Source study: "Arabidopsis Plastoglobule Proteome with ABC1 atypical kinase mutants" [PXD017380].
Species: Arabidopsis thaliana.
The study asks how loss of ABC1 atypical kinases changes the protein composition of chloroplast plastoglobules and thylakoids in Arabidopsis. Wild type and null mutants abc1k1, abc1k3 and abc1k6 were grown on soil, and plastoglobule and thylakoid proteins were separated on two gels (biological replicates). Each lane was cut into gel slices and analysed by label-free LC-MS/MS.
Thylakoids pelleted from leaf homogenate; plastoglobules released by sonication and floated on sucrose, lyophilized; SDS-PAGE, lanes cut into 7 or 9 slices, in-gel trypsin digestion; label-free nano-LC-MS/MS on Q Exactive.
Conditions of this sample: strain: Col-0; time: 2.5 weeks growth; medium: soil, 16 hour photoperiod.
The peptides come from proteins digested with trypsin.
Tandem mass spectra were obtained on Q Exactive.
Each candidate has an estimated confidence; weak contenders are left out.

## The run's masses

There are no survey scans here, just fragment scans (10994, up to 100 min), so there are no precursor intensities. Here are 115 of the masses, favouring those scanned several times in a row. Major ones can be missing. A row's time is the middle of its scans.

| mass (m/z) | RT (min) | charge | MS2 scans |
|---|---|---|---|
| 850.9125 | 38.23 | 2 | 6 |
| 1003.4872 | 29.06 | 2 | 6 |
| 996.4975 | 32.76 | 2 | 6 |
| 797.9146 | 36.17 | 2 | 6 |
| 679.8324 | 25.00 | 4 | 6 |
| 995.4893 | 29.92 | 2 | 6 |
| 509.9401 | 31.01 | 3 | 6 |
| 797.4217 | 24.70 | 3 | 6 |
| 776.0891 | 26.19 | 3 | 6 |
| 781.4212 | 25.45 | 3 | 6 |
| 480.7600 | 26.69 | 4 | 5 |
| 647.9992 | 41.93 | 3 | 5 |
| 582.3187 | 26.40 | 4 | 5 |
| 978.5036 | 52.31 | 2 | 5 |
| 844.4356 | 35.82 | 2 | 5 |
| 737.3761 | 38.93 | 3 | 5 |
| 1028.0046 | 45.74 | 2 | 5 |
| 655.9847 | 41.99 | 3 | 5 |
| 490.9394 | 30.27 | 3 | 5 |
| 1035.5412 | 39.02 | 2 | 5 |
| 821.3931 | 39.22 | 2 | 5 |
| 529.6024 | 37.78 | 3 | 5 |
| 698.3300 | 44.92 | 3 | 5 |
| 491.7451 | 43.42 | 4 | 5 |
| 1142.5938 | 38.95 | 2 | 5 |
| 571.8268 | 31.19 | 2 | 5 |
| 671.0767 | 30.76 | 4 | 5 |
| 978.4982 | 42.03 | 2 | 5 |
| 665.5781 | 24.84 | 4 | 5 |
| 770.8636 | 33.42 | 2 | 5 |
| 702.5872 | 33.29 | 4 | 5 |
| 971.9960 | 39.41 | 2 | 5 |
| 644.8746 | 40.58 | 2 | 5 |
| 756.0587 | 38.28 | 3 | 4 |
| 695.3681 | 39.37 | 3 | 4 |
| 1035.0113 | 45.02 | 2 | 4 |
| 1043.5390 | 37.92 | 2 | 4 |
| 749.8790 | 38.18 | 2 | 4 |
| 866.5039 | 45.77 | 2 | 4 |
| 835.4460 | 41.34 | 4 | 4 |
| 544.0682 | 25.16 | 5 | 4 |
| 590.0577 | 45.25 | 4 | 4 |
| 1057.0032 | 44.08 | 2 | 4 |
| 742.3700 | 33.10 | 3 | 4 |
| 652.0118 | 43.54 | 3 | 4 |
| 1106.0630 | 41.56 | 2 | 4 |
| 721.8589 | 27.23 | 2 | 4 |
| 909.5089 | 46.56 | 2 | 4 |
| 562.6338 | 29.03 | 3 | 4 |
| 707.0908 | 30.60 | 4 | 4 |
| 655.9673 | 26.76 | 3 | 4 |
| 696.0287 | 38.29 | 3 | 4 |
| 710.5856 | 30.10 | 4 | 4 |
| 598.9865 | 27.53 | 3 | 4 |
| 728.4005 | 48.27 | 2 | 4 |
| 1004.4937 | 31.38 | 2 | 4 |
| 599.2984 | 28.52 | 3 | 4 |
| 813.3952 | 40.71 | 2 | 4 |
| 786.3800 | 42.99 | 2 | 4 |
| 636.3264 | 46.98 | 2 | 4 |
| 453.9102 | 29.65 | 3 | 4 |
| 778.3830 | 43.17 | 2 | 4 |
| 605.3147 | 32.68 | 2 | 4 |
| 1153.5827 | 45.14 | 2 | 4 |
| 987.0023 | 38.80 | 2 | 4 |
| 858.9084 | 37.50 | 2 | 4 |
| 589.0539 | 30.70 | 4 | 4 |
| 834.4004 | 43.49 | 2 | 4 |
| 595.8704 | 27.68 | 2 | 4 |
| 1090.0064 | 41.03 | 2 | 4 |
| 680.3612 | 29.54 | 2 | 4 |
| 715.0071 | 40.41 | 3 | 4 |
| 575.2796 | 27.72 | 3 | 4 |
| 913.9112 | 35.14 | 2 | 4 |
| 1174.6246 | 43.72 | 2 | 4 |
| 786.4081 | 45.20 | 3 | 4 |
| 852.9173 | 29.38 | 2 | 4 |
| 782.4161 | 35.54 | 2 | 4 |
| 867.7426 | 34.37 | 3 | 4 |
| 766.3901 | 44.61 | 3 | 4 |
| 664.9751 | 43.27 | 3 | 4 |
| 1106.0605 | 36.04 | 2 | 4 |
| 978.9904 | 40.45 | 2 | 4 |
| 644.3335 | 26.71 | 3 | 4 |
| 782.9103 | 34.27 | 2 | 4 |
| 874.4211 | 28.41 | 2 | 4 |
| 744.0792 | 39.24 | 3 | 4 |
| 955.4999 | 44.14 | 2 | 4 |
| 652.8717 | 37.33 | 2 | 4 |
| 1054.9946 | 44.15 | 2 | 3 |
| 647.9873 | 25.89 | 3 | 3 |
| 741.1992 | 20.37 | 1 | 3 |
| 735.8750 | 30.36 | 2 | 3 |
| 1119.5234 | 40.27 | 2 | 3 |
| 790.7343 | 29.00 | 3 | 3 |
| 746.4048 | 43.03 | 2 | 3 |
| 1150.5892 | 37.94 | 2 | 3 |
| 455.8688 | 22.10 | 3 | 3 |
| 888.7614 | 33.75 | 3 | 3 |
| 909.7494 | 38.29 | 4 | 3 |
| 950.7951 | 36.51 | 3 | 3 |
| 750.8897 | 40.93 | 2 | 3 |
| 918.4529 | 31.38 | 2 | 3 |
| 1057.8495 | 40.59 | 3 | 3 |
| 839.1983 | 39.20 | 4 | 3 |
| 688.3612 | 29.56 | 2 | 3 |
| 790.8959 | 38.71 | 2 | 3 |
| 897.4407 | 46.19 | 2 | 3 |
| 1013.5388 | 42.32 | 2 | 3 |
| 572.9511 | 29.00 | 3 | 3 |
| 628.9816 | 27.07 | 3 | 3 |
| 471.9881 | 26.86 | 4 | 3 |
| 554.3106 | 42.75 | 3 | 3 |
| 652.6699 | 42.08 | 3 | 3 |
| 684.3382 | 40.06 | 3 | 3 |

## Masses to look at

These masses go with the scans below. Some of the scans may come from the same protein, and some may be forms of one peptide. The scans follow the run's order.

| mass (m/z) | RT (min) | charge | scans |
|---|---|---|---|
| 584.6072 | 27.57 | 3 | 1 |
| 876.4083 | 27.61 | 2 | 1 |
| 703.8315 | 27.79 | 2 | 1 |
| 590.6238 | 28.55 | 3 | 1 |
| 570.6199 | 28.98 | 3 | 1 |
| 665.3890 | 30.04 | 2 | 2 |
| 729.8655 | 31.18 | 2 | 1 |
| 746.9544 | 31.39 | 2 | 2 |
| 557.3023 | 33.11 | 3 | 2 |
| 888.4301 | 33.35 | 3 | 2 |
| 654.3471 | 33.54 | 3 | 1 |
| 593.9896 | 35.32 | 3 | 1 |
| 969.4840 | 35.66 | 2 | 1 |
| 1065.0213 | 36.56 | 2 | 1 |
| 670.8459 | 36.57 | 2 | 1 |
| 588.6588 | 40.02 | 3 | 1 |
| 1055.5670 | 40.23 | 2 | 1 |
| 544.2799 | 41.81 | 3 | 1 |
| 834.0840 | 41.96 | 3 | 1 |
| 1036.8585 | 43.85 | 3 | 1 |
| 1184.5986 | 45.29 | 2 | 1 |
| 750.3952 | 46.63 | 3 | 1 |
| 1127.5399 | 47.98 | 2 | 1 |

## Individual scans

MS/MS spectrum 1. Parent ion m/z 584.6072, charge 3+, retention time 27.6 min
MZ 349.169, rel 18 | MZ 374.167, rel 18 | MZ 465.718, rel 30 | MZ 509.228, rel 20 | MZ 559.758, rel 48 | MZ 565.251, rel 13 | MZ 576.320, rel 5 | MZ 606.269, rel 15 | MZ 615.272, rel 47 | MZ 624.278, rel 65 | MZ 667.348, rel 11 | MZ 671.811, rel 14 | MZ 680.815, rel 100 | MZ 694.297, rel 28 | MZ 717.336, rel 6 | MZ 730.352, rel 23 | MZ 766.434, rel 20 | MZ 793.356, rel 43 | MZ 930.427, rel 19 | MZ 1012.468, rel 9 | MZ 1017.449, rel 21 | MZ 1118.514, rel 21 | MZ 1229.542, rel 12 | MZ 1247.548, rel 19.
Interpreted peaks:
* 349.169 = y3 +SDK
* 565.251 = y5 +TD
* 694.297 = y6 +E
* 793.356 = y7 +V
* 930.427 = y8 +H
* 465.718 = y8^2
* 1017.449 = y9 +S
* 509.228 = y9^2
* 1118.514 = y10 +T
* 559.758 = y10^2
* 1247.548 = y11 +E
* 624.278 = y11^2
* 680.815 = y12^2 +L
* 730.352 = y13^2 +V
* 1229.542 = y11-H2O
* 615.272 = y11-H2O^2
* 671.811 = y12-H2O^2
* 374.167 = b3-H2O
* 717.336 = b6-H2O
Match: EYVLETSHVETDSDK
Match confidence: 99%
Other possibilities: -
Protein: Chaperonin-like RBCX protein 1, chloroplastic (RBCX1, Q94AU9)

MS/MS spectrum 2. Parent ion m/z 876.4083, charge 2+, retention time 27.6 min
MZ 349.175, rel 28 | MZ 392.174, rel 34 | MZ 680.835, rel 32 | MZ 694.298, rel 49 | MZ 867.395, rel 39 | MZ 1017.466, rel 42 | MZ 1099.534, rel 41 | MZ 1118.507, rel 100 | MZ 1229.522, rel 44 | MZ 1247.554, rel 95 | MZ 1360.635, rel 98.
The same neutral mass as scan 1, at another charge and at about the same time. Shared peaks include that scan's y3, y6, y9, y10 and y11.
Interpreted peaks:
* 349.175 = y3 +SDK
* 694.298 = y6 +ETD
* 1017.466 = y9 +SHV
* 1118.507 = y10 +T
* 1247.554 = y11 +E
* 1360.635 = y12 +L
* 867.395 = p-H2O^2
Match: EYVLETSHVETDSDK
Match confidence: 90%
Other possibilities: -
Protein: Chaperonin-like RBCX protein 1, chloroplastic (RBCX1, Q94AU9)

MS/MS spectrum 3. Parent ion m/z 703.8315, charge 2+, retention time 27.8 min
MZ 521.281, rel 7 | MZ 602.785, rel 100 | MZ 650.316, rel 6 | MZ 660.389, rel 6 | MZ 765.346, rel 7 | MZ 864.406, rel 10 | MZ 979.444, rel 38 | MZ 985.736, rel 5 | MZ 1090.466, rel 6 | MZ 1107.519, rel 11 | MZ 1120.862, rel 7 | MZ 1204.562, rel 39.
Interpreted peaks:
* 521.281 = y4
* 650.316 = y5 +E
* 765.346 = y6 +D
* 864.406 = y7 +V
* 979.444 = y8 +D
* 1107.519 = y9 +Q
* 1204.562 = y10 +P
* 602.785 = y10^2
* 1090.466 = y9-NH3
Match: TTPQDVDESIC[Propionamide]K
Match confidence: 70%
Other possibilities: -
Protein: Small ribosomal subunit protein uS15z (RPS13A, P59223), if the peptide is right

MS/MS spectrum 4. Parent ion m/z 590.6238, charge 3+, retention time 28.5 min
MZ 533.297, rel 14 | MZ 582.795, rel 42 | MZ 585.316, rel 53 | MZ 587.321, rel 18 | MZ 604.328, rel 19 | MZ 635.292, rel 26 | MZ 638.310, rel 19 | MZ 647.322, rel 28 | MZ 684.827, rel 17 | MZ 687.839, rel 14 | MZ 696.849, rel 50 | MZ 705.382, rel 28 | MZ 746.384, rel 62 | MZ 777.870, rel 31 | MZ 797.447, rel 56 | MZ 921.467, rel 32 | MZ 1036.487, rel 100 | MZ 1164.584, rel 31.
Interpreted peaks:
* 533.297 = y5
* 604.328 = y6 +A
* 705.382 = y7 +T
* 921.467 = y9 +SE
* 1036.487 = y10 +N[Deamidated]
* 1164.584 = y11 +K
* 582.795 = y11^2
* 647.322 = y12^2 +E
* 696.849 = y13^2 +V
* 746.384 = y14^2 +V
* 638.310 = y12-H2O^2
* 687.839 = y13-H2O^2
Match: DYVVEKN[Deamidated]SETADTLGK
Match confidence: 98%
Other possibilities: -
Protein: Protein COLD-REGULATED 15A, chloroplastic (COR15A, Q42512)

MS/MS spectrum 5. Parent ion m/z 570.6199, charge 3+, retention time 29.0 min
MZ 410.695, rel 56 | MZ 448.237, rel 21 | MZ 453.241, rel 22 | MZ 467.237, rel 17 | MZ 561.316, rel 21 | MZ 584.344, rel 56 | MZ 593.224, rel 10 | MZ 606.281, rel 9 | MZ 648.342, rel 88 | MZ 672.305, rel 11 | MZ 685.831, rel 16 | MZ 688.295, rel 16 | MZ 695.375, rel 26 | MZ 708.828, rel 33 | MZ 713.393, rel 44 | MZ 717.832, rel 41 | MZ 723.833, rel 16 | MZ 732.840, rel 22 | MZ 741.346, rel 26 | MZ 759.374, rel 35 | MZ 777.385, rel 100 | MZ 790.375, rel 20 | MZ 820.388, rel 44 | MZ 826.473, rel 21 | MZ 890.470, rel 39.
Interpreted peaks:
* 648.342 = y6
* 777.385 = y7 +E
* 890.470 = y8 +L
* 606.281 = y11^2 +PAE[Cation:Al]
* 820.388 = b8
* 410.695 = b8^2
* 467.237 = b9^2 +L
* 584.344 = y6-CH4SO
* 759.374 = y7-H2O
* 826.473 = y8-CH4SO
* 732.840 = y14-H2O^2
Match: VKPSSPAELESLM[Oxidation]GPK and an aluminium ion in place of three protons (+23.958 Da), position not fixed by the fragments
Match confidence: 35%
Other possibilities: -
Protein: Glycine cleavage system H protein 1, mitochondrial (GDH1, P25855), if the peptide is right

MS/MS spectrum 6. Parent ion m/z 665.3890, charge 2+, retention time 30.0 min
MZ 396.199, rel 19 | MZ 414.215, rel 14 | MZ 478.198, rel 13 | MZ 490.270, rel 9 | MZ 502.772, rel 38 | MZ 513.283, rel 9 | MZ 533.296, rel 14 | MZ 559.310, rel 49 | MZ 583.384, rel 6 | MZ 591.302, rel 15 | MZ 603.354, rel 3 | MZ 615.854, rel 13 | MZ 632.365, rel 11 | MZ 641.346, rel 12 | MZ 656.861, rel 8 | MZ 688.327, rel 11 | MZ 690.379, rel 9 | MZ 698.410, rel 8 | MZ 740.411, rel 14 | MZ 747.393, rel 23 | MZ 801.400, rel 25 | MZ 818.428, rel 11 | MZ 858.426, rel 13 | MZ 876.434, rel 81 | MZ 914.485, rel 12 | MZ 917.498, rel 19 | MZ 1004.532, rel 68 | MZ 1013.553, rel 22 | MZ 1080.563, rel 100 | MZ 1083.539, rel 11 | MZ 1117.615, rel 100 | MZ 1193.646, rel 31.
Interpreted peaks:
* 533.296 = y5
* 632.365 = y6 +V
* 747.393 = y7 +D
* 876.434 = y8 +E
* 1004.532 = y9 +K
* 502.772 = y9^2
* 1117.615 = y10 +L
* 559.310 = y10^2
* 615.854 = y11^2 +I
* 583.384 = b5
* 698.410 = b6 +D
* 1013.553 = b9 +VTD
* 858.426 = y8-H2O
Match: VILKEDVTDLGK
Match confidence: 99%
Other possibilities: -
Protein: Large ribosomal subunit protein bL9c (AT9943_LOCUS12757, A0A7G2EQ94)
Further peaks fit a co-eluting peptide: HLYVQVIDDTK [z=2] - b3 414.215, b4 513.283, y5 591.302, b5 641.346, b6 740.411, y7 818.428, y8 917.498, y9 1080.563, y10 1193.646

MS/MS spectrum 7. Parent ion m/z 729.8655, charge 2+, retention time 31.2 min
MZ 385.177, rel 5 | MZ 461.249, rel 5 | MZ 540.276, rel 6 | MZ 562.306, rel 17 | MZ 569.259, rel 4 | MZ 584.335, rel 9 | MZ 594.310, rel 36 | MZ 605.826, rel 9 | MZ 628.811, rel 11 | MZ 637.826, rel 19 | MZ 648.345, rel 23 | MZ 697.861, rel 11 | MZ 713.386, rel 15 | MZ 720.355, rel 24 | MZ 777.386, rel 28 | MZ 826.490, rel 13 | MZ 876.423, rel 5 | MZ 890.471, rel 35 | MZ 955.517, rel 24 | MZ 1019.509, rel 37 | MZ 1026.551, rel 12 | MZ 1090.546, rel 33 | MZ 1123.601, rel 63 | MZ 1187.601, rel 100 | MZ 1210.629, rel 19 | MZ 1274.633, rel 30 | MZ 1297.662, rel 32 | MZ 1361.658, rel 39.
Interpreted peaks:
* 648.345 = y6
* 777.386 = y7 +E
* 890.471 = y8 +L
* 1019.509 = y9 +E
* 1090.546 = y10 +A
* 1187.601 = y11 +P
* 594.310 = y11^2
* 1274.633 = y12 +S
* 637.826 = y12^2
* 1361.658 = y13 +S
* 569.259 = b6
* 713.386 = y7-CH4SO
* 955.517 = y9-CH4SO
* 1026.551 = y10-CH4SO
* 1123.601 = y11-CH4SO
* 562.306 = y11-CH4SO^2
* 1210.629 = y12-CH4SO
* 605.826 = y12-CH4SO^2
* 628.811 = y12-H2O^2
* 1297.662 = y13-CH4SO
* 697.861 = p-CH4SO^2
Match: PSSPAELESLM[Oxidation]GPK
Match confidence: 90%
Other possibilities: PSSPAELESLMGP[Oxidation]K (confidence 10%)
Protein: Glycine cleavage system H protein 1, mitochondrial (GDH1, P25855)

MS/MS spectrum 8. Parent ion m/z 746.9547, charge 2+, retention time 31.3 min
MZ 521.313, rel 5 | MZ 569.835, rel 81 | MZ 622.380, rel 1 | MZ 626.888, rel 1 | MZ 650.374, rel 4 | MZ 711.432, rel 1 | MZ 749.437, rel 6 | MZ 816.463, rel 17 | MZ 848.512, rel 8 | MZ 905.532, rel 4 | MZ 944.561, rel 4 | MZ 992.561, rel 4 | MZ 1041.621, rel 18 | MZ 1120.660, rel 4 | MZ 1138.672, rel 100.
Interpreted peaks:
* 816.463 = y8
* 944.561 = y9 +K
* 1041.621 = y10 +P
* 521.313 = y10^2
* 1138.672 = y11 +P
* 569.835 = y11^2
* 711.432 = y14^2 +GLI
* 905.532 = b9
* 1120.660 = y11-H2O
* 650.374 = int(PPKPMV)
Match: AGLIPPKPMVVVGSK
Match confidence: 90%
Other possibilities: -
Protein: Small ribosomal subunit protein bS16cy (RPS16-1, O65686)

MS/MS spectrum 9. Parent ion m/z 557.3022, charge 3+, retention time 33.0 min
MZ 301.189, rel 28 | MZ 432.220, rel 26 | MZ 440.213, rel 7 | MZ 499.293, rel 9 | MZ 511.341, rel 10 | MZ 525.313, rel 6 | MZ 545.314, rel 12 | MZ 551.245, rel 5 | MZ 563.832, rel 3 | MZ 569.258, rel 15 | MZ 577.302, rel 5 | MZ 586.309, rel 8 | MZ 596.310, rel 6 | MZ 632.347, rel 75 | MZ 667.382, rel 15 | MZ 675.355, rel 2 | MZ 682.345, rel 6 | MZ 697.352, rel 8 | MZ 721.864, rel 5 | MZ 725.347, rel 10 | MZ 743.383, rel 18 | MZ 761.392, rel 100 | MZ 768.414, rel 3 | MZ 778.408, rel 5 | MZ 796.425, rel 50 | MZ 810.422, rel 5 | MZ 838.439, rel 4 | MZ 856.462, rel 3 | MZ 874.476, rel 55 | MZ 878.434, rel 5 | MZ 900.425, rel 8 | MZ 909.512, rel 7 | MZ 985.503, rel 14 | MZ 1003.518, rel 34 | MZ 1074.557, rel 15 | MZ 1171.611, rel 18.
Interpreted peaks:
* 301.189 = y3 +GPK
* 545.314 = y5 +LM
* 632.347 = y6 +S
* 761.392 = y7 +E
* 874.476 = y8 +L
* 1003.518 = y9 +E
* 1074.557 = y10 +A
* 1171.611 = y11 +P
* 586.309 = y11^2
* 721.864 = y14^2 +PSS
* 499.293 = b5
* 667.382 = b7 +PA
* 796.425 = b8 +E
* 909.512 = b9 +L
* 743.383 = y7-H2O
* 856.462 = y8-H2O
* 985.503 = y9-H2O
* 577.302 = y11-H2O^2
* 778.408 = b8-H2O
* 569.258 = int(PSSPAE)
Match: VKPSSPAELESLMGPK
Match confidence: 95%
Other possibilities: -
Protein: Glycine cleavage system H protein 1, mitochondrial (GDH1, P25855)

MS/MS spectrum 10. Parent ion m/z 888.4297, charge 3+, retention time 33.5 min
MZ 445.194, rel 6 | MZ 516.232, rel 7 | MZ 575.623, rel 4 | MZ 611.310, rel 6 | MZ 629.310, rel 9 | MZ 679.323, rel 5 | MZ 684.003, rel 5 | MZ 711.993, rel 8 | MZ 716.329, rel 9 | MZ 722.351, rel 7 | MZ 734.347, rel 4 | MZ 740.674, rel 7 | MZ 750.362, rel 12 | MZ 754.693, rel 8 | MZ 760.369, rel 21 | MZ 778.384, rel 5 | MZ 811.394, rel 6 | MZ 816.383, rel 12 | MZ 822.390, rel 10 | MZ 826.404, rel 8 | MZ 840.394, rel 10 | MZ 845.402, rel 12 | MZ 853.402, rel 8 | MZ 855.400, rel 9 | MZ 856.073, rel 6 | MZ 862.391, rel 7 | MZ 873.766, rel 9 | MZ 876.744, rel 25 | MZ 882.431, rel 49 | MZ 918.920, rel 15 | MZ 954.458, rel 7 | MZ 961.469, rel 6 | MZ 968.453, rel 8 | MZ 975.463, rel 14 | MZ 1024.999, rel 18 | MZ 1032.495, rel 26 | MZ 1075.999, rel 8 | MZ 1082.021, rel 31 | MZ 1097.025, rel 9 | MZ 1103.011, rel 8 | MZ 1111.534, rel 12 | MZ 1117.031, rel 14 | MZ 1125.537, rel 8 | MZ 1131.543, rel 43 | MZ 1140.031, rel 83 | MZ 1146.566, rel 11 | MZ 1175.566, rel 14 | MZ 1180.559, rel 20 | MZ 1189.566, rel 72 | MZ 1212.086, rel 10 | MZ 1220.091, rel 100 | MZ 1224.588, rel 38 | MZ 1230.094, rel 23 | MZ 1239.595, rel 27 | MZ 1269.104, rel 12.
Interpreted peaks: none made
Match: no peptide assigned

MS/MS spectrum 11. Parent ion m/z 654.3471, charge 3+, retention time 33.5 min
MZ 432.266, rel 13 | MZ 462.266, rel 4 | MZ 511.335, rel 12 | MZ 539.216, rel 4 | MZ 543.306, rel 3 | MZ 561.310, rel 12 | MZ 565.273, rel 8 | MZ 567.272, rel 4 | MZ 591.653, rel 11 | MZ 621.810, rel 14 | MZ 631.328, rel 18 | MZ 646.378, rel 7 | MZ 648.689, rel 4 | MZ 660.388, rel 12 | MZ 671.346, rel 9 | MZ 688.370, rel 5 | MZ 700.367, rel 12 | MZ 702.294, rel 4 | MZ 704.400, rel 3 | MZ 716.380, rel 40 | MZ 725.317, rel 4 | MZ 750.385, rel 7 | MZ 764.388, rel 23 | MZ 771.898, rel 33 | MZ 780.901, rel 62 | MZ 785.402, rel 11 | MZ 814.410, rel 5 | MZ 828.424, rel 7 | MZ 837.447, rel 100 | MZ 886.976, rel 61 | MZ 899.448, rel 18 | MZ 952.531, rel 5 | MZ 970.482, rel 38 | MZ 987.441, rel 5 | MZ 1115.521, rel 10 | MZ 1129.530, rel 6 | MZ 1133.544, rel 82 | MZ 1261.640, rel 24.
Interpreted peaks:
* 432.266 = y3 +WVK
* 561.310 = y4 +E
* 785.402 = y6 +SH
* 899.448 = y7 +N
* 970.482 = y8 +A
* 1133.544 = y9 +Y
* 567.272 = y9^2
* 1261.640 = y10 +K
* 631.328 = y10^2
* 716.380 = y12^2 +GL
* 780.901 = y13^2 +E
* 837.447 = y14^2 +L
* 886.976 = y15^2 +V
* 591.653 = y15^3
* 543.306 = y4-H2O
* 1115.521 = y9-H2O
* 771.898 = y13-H2O^2
* 828.424 = y14-H2O^2
Match: STVLEGLKYANSHEWVK
Match confidence: 99%
Other possibilities: -
Protein: Glycine cleavage system H protein 1, mitochondrial (GDH1, P25855)

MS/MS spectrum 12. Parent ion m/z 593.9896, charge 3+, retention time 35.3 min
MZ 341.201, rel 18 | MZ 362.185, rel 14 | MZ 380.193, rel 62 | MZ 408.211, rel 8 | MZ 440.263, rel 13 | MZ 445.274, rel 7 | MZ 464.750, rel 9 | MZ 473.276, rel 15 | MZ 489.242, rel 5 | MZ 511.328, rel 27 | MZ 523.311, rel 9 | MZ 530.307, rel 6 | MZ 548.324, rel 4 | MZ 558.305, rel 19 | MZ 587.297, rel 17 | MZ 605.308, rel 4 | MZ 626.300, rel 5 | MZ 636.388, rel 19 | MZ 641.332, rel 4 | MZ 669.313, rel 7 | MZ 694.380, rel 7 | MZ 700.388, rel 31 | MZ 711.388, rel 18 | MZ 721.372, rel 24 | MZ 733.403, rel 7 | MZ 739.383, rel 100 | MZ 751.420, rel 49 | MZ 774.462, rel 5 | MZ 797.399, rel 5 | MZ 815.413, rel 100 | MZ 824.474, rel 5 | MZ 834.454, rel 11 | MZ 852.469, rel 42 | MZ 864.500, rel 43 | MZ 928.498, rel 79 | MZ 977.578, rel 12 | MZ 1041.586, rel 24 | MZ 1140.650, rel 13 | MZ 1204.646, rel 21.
Interpreted peaks:
* 341.201 = y3 +GHK
* 440.263 = y4 +V
* 587.297 = y5 +M[Oxidation]
* 700.388 = y6 +L
* 815.413 = y7 +D
* 408.211 = y7^2
* 928.498 = y8 +I
* 464.750 = y8^2
* 1041.586 = y9 +I
* 1204.646 = y10 +Y
* 380.193 = b3 +EHL
* 739.383 = b6 +PVY
* 852.469 = b7 +I
* 636.388 = y6-CH4SO
* 797.399 = y7-H2O
* 864.500 = y8-CH4SO
* 977.578 = y9-CH4SO
* 1140.650 = y10-CH4SO
* 362.185 = b3-H2O
* 558.305 = b5-H2O
* 721.372 = b6-H2O
* 834.454 = b7-H2O
* 711.388 = b12-H2O^2
* 824.474 = a7
* 473.276 = int(LPVY)
* 489.242 = int(IDLM[Oxidation])
Match: EHLPVYIIDLM[Oxidation]VGHK
Match confidence: 99%
Other possibilities: -
Protein: Small ribosomal subunit protein uS19c (rps19, P56808)

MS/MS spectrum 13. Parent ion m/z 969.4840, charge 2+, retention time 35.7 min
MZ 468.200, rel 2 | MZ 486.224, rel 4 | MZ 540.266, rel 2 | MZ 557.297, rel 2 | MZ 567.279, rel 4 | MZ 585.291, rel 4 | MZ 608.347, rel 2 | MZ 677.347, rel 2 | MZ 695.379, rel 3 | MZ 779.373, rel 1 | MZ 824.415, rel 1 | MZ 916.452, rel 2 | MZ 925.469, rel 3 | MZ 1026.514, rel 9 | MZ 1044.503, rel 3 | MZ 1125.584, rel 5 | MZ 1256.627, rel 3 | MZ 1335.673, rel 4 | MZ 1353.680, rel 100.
Interpreted peaks:
* 608.347 = y5
* 695.379 = y6 +S
* 824.415 = y7 +E
* 925.469 = y8 +T
* 1026.514 = y9 +T
* 1125.584 = y10 +V
* 1256.627 = y11 +M
* 1353.680 = y12 +P
* 677.347 = y12^2
* 486.224 = b4
* 585.291 = b5 +V
* 1335.673 = y12-H2O
* 567.279 = b5-H2O
* 557.297 = a5
Match: ELENVPMVTTESGLQYK
Match confidence: 99%
Other possibilities: -
Protein: Peptidyl-prolyl cis-trans isomerase FKBP16-3, chloroplastic (FKBP16-3, O22870)

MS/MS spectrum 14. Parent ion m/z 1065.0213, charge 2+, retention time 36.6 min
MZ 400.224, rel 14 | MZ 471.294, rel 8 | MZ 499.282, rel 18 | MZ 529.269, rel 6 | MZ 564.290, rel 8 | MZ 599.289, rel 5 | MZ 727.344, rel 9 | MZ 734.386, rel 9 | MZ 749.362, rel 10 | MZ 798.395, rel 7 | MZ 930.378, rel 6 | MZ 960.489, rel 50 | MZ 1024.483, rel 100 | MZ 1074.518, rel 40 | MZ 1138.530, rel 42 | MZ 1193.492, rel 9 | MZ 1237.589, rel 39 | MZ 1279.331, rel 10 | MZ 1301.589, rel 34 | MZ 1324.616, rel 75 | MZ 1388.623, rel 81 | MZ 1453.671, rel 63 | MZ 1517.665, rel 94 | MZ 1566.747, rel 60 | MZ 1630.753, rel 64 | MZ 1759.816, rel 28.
Interpreted peaks:
* 564.290 = y4
* 727.344 = y5 +Y
* 798.395 = y6 +A
* 1024.483 = y8 +PE
* 1138.530 = y9 +N
* 1301.589 = y10 +Y
* 1388.623 = y11 +S
* 1517.665 = y12 +E
* 1630.753 = y13 +L
* 400.224 = y3-NH3
* 734.386 = y6-CH4SO
* 960.489 = y8-CH4SO
* 1237.589 = y10-CH4SO
* 1324.616 = y11-CH4SO
* 1453.671 = y12-CH4SO
* 1566.747 = y13-CH4SO
Match: IVSAQLESYNPEAYM[Oxidation]ELR
Match confidence: 99%
Other possibilities: -
Protein: Chaperonin-like RBCX protein 1, chloroplastic (RBCX1, Q94AU9)

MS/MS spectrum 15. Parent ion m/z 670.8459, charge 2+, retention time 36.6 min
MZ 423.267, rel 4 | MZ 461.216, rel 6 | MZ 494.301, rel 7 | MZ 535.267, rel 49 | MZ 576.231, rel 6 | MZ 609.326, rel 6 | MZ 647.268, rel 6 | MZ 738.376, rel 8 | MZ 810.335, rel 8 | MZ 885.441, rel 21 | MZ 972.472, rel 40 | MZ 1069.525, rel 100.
Interpreted peaks:
* 423.267 = y3 +YLK
* 494.301 = y4 +A
* 609.326 = y5 +D
* 738.376 = y6 +E
* 885.441 = y7 +F
* 972.472 = y8 +S
* 1069.525 = y9 +P
* 535.267 = y9^2
* 576.231 = int(PSFED)
* 647.268 = int(PSFEDA)
Match: ASIPSFEDAYLK
Match confidence: 99%
Other possibilities: -
Protein: Glutamyl-tRNA(Gln) amidotransferase subunit C, chloroplastic/mitochondrial (GATC, F4JV80)

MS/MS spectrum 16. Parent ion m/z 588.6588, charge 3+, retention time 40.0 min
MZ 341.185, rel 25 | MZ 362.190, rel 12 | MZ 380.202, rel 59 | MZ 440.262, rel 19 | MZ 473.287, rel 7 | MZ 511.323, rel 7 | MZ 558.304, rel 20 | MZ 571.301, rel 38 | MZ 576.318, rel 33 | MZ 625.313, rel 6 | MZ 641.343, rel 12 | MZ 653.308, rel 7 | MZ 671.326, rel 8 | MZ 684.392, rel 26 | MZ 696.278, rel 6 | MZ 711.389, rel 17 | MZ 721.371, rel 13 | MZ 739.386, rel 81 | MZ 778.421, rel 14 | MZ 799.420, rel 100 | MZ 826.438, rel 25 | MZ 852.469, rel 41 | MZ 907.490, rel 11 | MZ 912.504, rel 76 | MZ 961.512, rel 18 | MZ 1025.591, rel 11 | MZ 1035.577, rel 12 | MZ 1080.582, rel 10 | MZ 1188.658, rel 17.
Relative to scan 12, this peptide measures about 15.99 Da lighter. Recurring here: scan 12's b6, b7 and y4. Moved by the same mass: that scan's y5 to 571.301, y6 to 684.392, y7 to 799.420, y8 to 912.504, y9 to 1025.591.
Interpreted peaks:
* 440.262 = y4
* 571.301 = y5 +M
* 684.392 = y6 +L
* 799.420 = y7 +D
* 912.504 = y8 +I
* 1025.591 = y9 +I
* 1188.658 = y10 +Y
* 576.318 = b5
* 739.386 = b6 +Y
* 852.469 = b7 +I
* 1080.582 = b9 +ID
* 362.190 = b3-H2O
* 558.304 = b5-H2O
* 721.371 = b6-H2O
* 711.389 = a6
Match: EHLPVYIIDLMVGHK
Match confidence: 99%
Other possibilities: -
Protein: Small ribosomal subunit protein uS19c (rps19, P56808)

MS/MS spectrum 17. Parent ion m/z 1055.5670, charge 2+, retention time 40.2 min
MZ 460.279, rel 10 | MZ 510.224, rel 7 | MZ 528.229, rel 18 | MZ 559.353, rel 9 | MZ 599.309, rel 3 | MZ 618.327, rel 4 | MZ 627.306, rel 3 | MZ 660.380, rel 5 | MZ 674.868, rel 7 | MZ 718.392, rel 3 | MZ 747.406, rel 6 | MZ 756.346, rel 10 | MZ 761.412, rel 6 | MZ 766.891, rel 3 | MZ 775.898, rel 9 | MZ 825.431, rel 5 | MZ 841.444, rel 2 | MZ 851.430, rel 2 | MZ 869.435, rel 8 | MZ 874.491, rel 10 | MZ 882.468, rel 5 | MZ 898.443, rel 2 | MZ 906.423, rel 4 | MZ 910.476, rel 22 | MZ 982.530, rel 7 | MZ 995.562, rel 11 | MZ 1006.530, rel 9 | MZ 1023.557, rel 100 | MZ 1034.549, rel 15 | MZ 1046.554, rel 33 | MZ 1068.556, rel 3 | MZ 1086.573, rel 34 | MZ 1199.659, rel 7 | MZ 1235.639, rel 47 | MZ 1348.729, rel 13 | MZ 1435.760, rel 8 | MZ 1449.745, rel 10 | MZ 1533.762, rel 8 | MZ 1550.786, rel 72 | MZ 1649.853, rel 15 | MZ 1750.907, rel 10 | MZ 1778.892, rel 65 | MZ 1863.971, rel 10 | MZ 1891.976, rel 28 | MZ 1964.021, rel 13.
Interpreted peaks:
* 761.412 = y7
* 674.868 = b12^2
* 1449.745 = b13 +T
* 1550.786 = b14 +T
* 775.898 = b14^2
* 1649.853 = b15 +V
* 825.431 = b15^2
* 1750.907 = b16 +T
* 906.423 = b8-H2O
* 1533.762 = b14-NH3
* 766.891 = b14-H2O^2
* 1046.554 = p-NH3^2
Match: RHRNGESSLLPTTTVTPSR picked at isotope +1
Match confidence: 60%
Other possibilities: -
Protein: Glycine dehydrogenase (decarboxylating) 2, mitochondrial (GLDP2, O80988), if the peptide is right

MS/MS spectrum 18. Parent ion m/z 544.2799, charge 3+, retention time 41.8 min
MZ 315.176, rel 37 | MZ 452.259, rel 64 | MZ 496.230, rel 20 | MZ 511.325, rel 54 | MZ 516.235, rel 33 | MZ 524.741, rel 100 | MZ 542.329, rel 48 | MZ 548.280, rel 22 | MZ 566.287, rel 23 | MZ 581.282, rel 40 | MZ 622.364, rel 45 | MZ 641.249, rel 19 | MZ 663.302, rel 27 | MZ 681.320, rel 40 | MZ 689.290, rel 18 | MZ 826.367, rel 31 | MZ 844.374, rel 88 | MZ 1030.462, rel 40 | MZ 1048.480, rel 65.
Interpreted peaks:
* 542.329 = y5
* 681.320 = y6 +D[Cation:Al]
* 844.374 = y7 +Y
* 496.230 = y8^2 +F
* 1048.480 = y9 +G
* 524.741 = y9^2
* 581.282 = y10^2 +L
* 663.302 = y6-H2O
* 826.367 = y7-H2O
* 1030.462 = y9-H2O
* 516.235 = y9-NH3^2
* 452.259 = b4-H2O
* 622.364 = b6-H2O
Match: QIEVLGFYDPLQGK with an aluminium ion in place of three protons (+23.958 Da); the site is not settled
Match confidence: 40%
Other possibilities: -
Protein: Small ribosomal subunit protein bS16cy (RPS16-1, O65686), if the peptide is right

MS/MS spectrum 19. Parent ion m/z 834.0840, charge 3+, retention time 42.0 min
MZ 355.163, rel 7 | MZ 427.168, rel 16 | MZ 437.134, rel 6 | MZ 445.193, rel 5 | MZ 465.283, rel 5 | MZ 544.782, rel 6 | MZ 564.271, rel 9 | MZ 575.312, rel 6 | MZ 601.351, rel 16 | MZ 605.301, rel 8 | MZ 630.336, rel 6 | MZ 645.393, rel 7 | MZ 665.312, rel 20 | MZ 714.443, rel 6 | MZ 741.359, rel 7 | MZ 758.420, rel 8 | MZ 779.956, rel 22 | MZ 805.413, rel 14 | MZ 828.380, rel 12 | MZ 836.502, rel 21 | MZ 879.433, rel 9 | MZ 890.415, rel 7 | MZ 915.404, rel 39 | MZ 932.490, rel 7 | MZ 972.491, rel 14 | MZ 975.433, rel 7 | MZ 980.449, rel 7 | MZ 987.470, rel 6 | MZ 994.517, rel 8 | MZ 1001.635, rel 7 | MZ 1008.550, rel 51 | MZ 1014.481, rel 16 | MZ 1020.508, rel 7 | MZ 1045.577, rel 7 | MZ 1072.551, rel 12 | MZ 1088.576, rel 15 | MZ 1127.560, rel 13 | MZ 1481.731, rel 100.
Interpreted peaks:
* 564.271 = y5
* 665.312 = y6 +T
* 828.380 = y7 +Y
* 915.404 = y8 +S
* 1014.481 = y9 +V
* 1127.560 = y10 +L
* 1481.731 = y13 +PQE
* 741.359 = y13^2
* 805.413 = y14^2 +K
* 445.193 = b4
* 355.163 = int(PQE)
Match: DEISLWFKPQELVSYTSNSEK
Match confidence: 90%
Other possibilities: -
Protein: Nucleoside diphosphate kinase III, chloroplastic/mitochondrial (NDPK3, O49203)

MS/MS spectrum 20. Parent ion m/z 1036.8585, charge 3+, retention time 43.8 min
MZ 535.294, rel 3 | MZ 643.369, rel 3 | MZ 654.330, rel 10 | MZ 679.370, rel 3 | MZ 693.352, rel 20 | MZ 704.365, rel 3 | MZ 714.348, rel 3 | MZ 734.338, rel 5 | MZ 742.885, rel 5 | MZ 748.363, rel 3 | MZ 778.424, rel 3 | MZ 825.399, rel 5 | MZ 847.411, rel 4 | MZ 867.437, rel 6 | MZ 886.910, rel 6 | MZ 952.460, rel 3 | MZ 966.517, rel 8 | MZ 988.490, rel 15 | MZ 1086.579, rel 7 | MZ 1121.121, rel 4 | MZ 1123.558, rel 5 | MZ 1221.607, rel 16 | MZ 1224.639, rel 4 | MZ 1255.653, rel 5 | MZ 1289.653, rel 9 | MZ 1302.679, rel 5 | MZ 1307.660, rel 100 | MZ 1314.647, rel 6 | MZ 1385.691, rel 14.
Interpreted peaks:
* 825.399 = y7
* 1123.558 = y10 +GQI
* 1307.660 = y12 +PS
* 654.330 = y12^2
* 535.294 = b6
* 867.437 = b9 +GFQ
* 966.517 = b10 +V
* 1385.691 = b14
* 1289.653 = y12-H2O
Match: GPSPPVGFQVAANYVAM[Oxidation]VPSGQIFDSSLEK
Match confidence: 60%
Other possibilities: -
Protein: Peptidyl-prolyl cis-trans isomerase FKBP16-3, chloroplastic (FKBP16-3, O22870), if the peptide is right

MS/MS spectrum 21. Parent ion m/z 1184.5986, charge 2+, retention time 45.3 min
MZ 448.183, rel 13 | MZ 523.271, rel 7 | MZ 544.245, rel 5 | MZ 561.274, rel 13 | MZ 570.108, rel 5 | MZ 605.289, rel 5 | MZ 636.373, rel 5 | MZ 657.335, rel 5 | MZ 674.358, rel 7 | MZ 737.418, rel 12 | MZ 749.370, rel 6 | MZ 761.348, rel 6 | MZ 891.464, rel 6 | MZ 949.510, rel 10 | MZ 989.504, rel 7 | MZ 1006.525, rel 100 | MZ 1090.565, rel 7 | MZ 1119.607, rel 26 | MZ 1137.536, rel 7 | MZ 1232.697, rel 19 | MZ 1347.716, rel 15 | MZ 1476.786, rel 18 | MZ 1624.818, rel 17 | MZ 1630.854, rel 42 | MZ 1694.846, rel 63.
Interpreted peaks:
* 636.373 = y5
* 737.418 = y6 +T
* 949.510 = y8 +PD
* 1006.525 = y9 +G
* 1119.607 = y10 +I
* 1232.697 = y11 +L
* 1347.716 = y12 +D
* 1476.786 = y13 +E
* 1694.846 = y15 +AM[Oxidation]
* 448.183 = b4
* 561.274 = b5 +L
* 674.358 = b6 +L
* 989.504 = y9-NH3
* 544.245 = b5-NH3
* 657.335 = b6-NH3
Match: NAFDLLAM[Oxidation]EDLIGPDTLNYVK
Match confidence: 99%
Other possibilities: -
Protein: Photosynthetic NDH subunit of lumenal location 3, chloroplastic (PNSL3, Q9SGH4)

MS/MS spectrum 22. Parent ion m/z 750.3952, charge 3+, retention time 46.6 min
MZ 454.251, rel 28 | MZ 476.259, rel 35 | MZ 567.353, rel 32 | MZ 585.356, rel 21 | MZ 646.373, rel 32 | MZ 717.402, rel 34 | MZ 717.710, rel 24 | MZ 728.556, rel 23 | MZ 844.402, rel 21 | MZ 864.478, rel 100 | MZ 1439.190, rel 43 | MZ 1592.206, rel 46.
Interpreted peaks:
* 476.259 = y4
* 646.373 = y6 +AV
* 717.402 = y7 +A
* 864.478 = y8 +F
* 844.402 = b8
Match: TTEGLNLDQLNSVFAAVGFPR
Match confidence: 90%
Other possibilities: -
Protein: GCN5-related N-acetyltransferase 1, chloroplastic (SNAT2, Q9C666)

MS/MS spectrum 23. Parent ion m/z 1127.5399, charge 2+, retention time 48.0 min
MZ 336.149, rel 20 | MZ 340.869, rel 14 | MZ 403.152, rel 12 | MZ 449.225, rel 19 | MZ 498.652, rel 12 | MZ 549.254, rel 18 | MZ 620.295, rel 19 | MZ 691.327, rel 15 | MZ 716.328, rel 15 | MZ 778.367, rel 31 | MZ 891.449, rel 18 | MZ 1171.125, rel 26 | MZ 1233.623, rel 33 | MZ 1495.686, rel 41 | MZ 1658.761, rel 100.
Interpreted peaks:
* 549.254 = y5
* 620.295 = y6 +A
* 691.327 = y7 +A
* 778.367 = y8 +S
* 891.449 = y9 +I
* 1495.686 = y14
* 1658.761 = y15 +Y
Match: STFLFYDFDNLISAAASEDK
Match confidence: 90%
Other possibilities: -
Protein: Photosynthetic NDH subunit of lumenal location 3, chloroplastic (PNSL3, Q9SGH4)

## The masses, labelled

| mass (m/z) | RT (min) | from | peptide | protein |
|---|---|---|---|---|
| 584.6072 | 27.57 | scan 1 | EYVLETSHVETDSDK | RBCX1 |
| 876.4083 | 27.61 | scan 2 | EYVLETSHVETDSDK | RBCX1 |
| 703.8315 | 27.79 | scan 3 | TTPQDVDESIC[Propionamide]K (uncertain) | RPS13A, if the peptide is right |
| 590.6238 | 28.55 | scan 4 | DYVVEKN[Deamidated]SETADTLGK | COR15A |
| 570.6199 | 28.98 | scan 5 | VKPSSPAELESLM[Oxidation]GPK + an aluminium ion in place of three protons (+23.958 Da) (site open) (only a guess) | GDH1, if the peptide is right |
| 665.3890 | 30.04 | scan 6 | VILKEDVTDLGK | Large ribosomal subunit protein bL9c (A0A7G2EQ94) |
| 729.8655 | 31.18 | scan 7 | PSSPAELESLM[Oxidation]GPK (site uncertain) | GDH1 |
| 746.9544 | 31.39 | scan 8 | AGLIPPKPMVVVGSK | RPS16-1 |
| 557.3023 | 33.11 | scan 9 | VKPSSPAELESLMGPK | GDH1 |
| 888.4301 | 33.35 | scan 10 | no label | - |
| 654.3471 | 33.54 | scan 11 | STVLEGLKYANSHEWVK | GDH1 |
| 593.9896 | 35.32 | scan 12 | EHLPVYIIDLM[Oxidation]VGHK | rps19 |
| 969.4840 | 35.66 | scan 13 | ELENVPMVTTESGLQYK | FKBP16-3 |
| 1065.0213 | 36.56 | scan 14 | IVSAQLESYNPEAYM[Oxidation]ELR | RBCX1 |
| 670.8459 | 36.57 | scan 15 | ASIPSFEDAYLK | GATC |
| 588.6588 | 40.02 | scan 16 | EHLPVYIIDLMVGHK | rps19 |
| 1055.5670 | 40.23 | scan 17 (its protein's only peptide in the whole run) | RHRNGESSLLPTTTVTPSR picked at isotope +1 (uncertain) | GLDP2, if the peptide is right (rests on one peptide) |
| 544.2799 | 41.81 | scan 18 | QIEVLGFYDPLQGK plus an aluminium ion in place of three protons (+23.958 Da), site not determined (only a guess) | RPS16-1, if the peptide is right |
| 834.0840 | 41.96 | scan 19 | DEISLWFKPQELVSYTSNSEK | NDPK3 |
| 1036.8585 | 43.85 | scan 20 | GPSPPVGFQVAANYVAM[Oxidation]VPSGQIFDSSLEK (uncertain) | FKBP16-3, if the peptide is right |
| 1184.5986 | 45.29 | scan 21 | NAFDLLAM[Oxidation]EDLIGPDTLNYVK | PNSL3 |
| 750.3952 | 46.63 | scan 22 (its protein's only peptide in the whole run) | TTEGLNLDQLNSVFAAVGFPR | SNAT2 (rests on one peptide) |
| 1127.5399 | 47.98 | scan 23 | STFLFYDFDNLISAAASEDK | PNSL3 |

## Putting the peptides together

- Scans 1, 2 and 14: 2 peptides of Chaperonin-like RBCX protein 1, chloroplastic (RBCX1, Q94AU9). These scans cover residues 76-93 and 160-174 of its 174 residues.
- Scans 7, 9 and 11: 3 peptides of Glycine cleavage system H protein 1, mitochondrial (GDH1, P25855). These scans cover residues 35-51 and 137-152 of its 165 residues. Scan 5 may belong here too.
- Scans 21 and 23: 2 peptides of Photosynthetic NDH subunit of lumenal location 3, chloroplastic (PNSL3, Q9SGH4). These scans cover residues 126-146 and 153-172 of its 220 residues.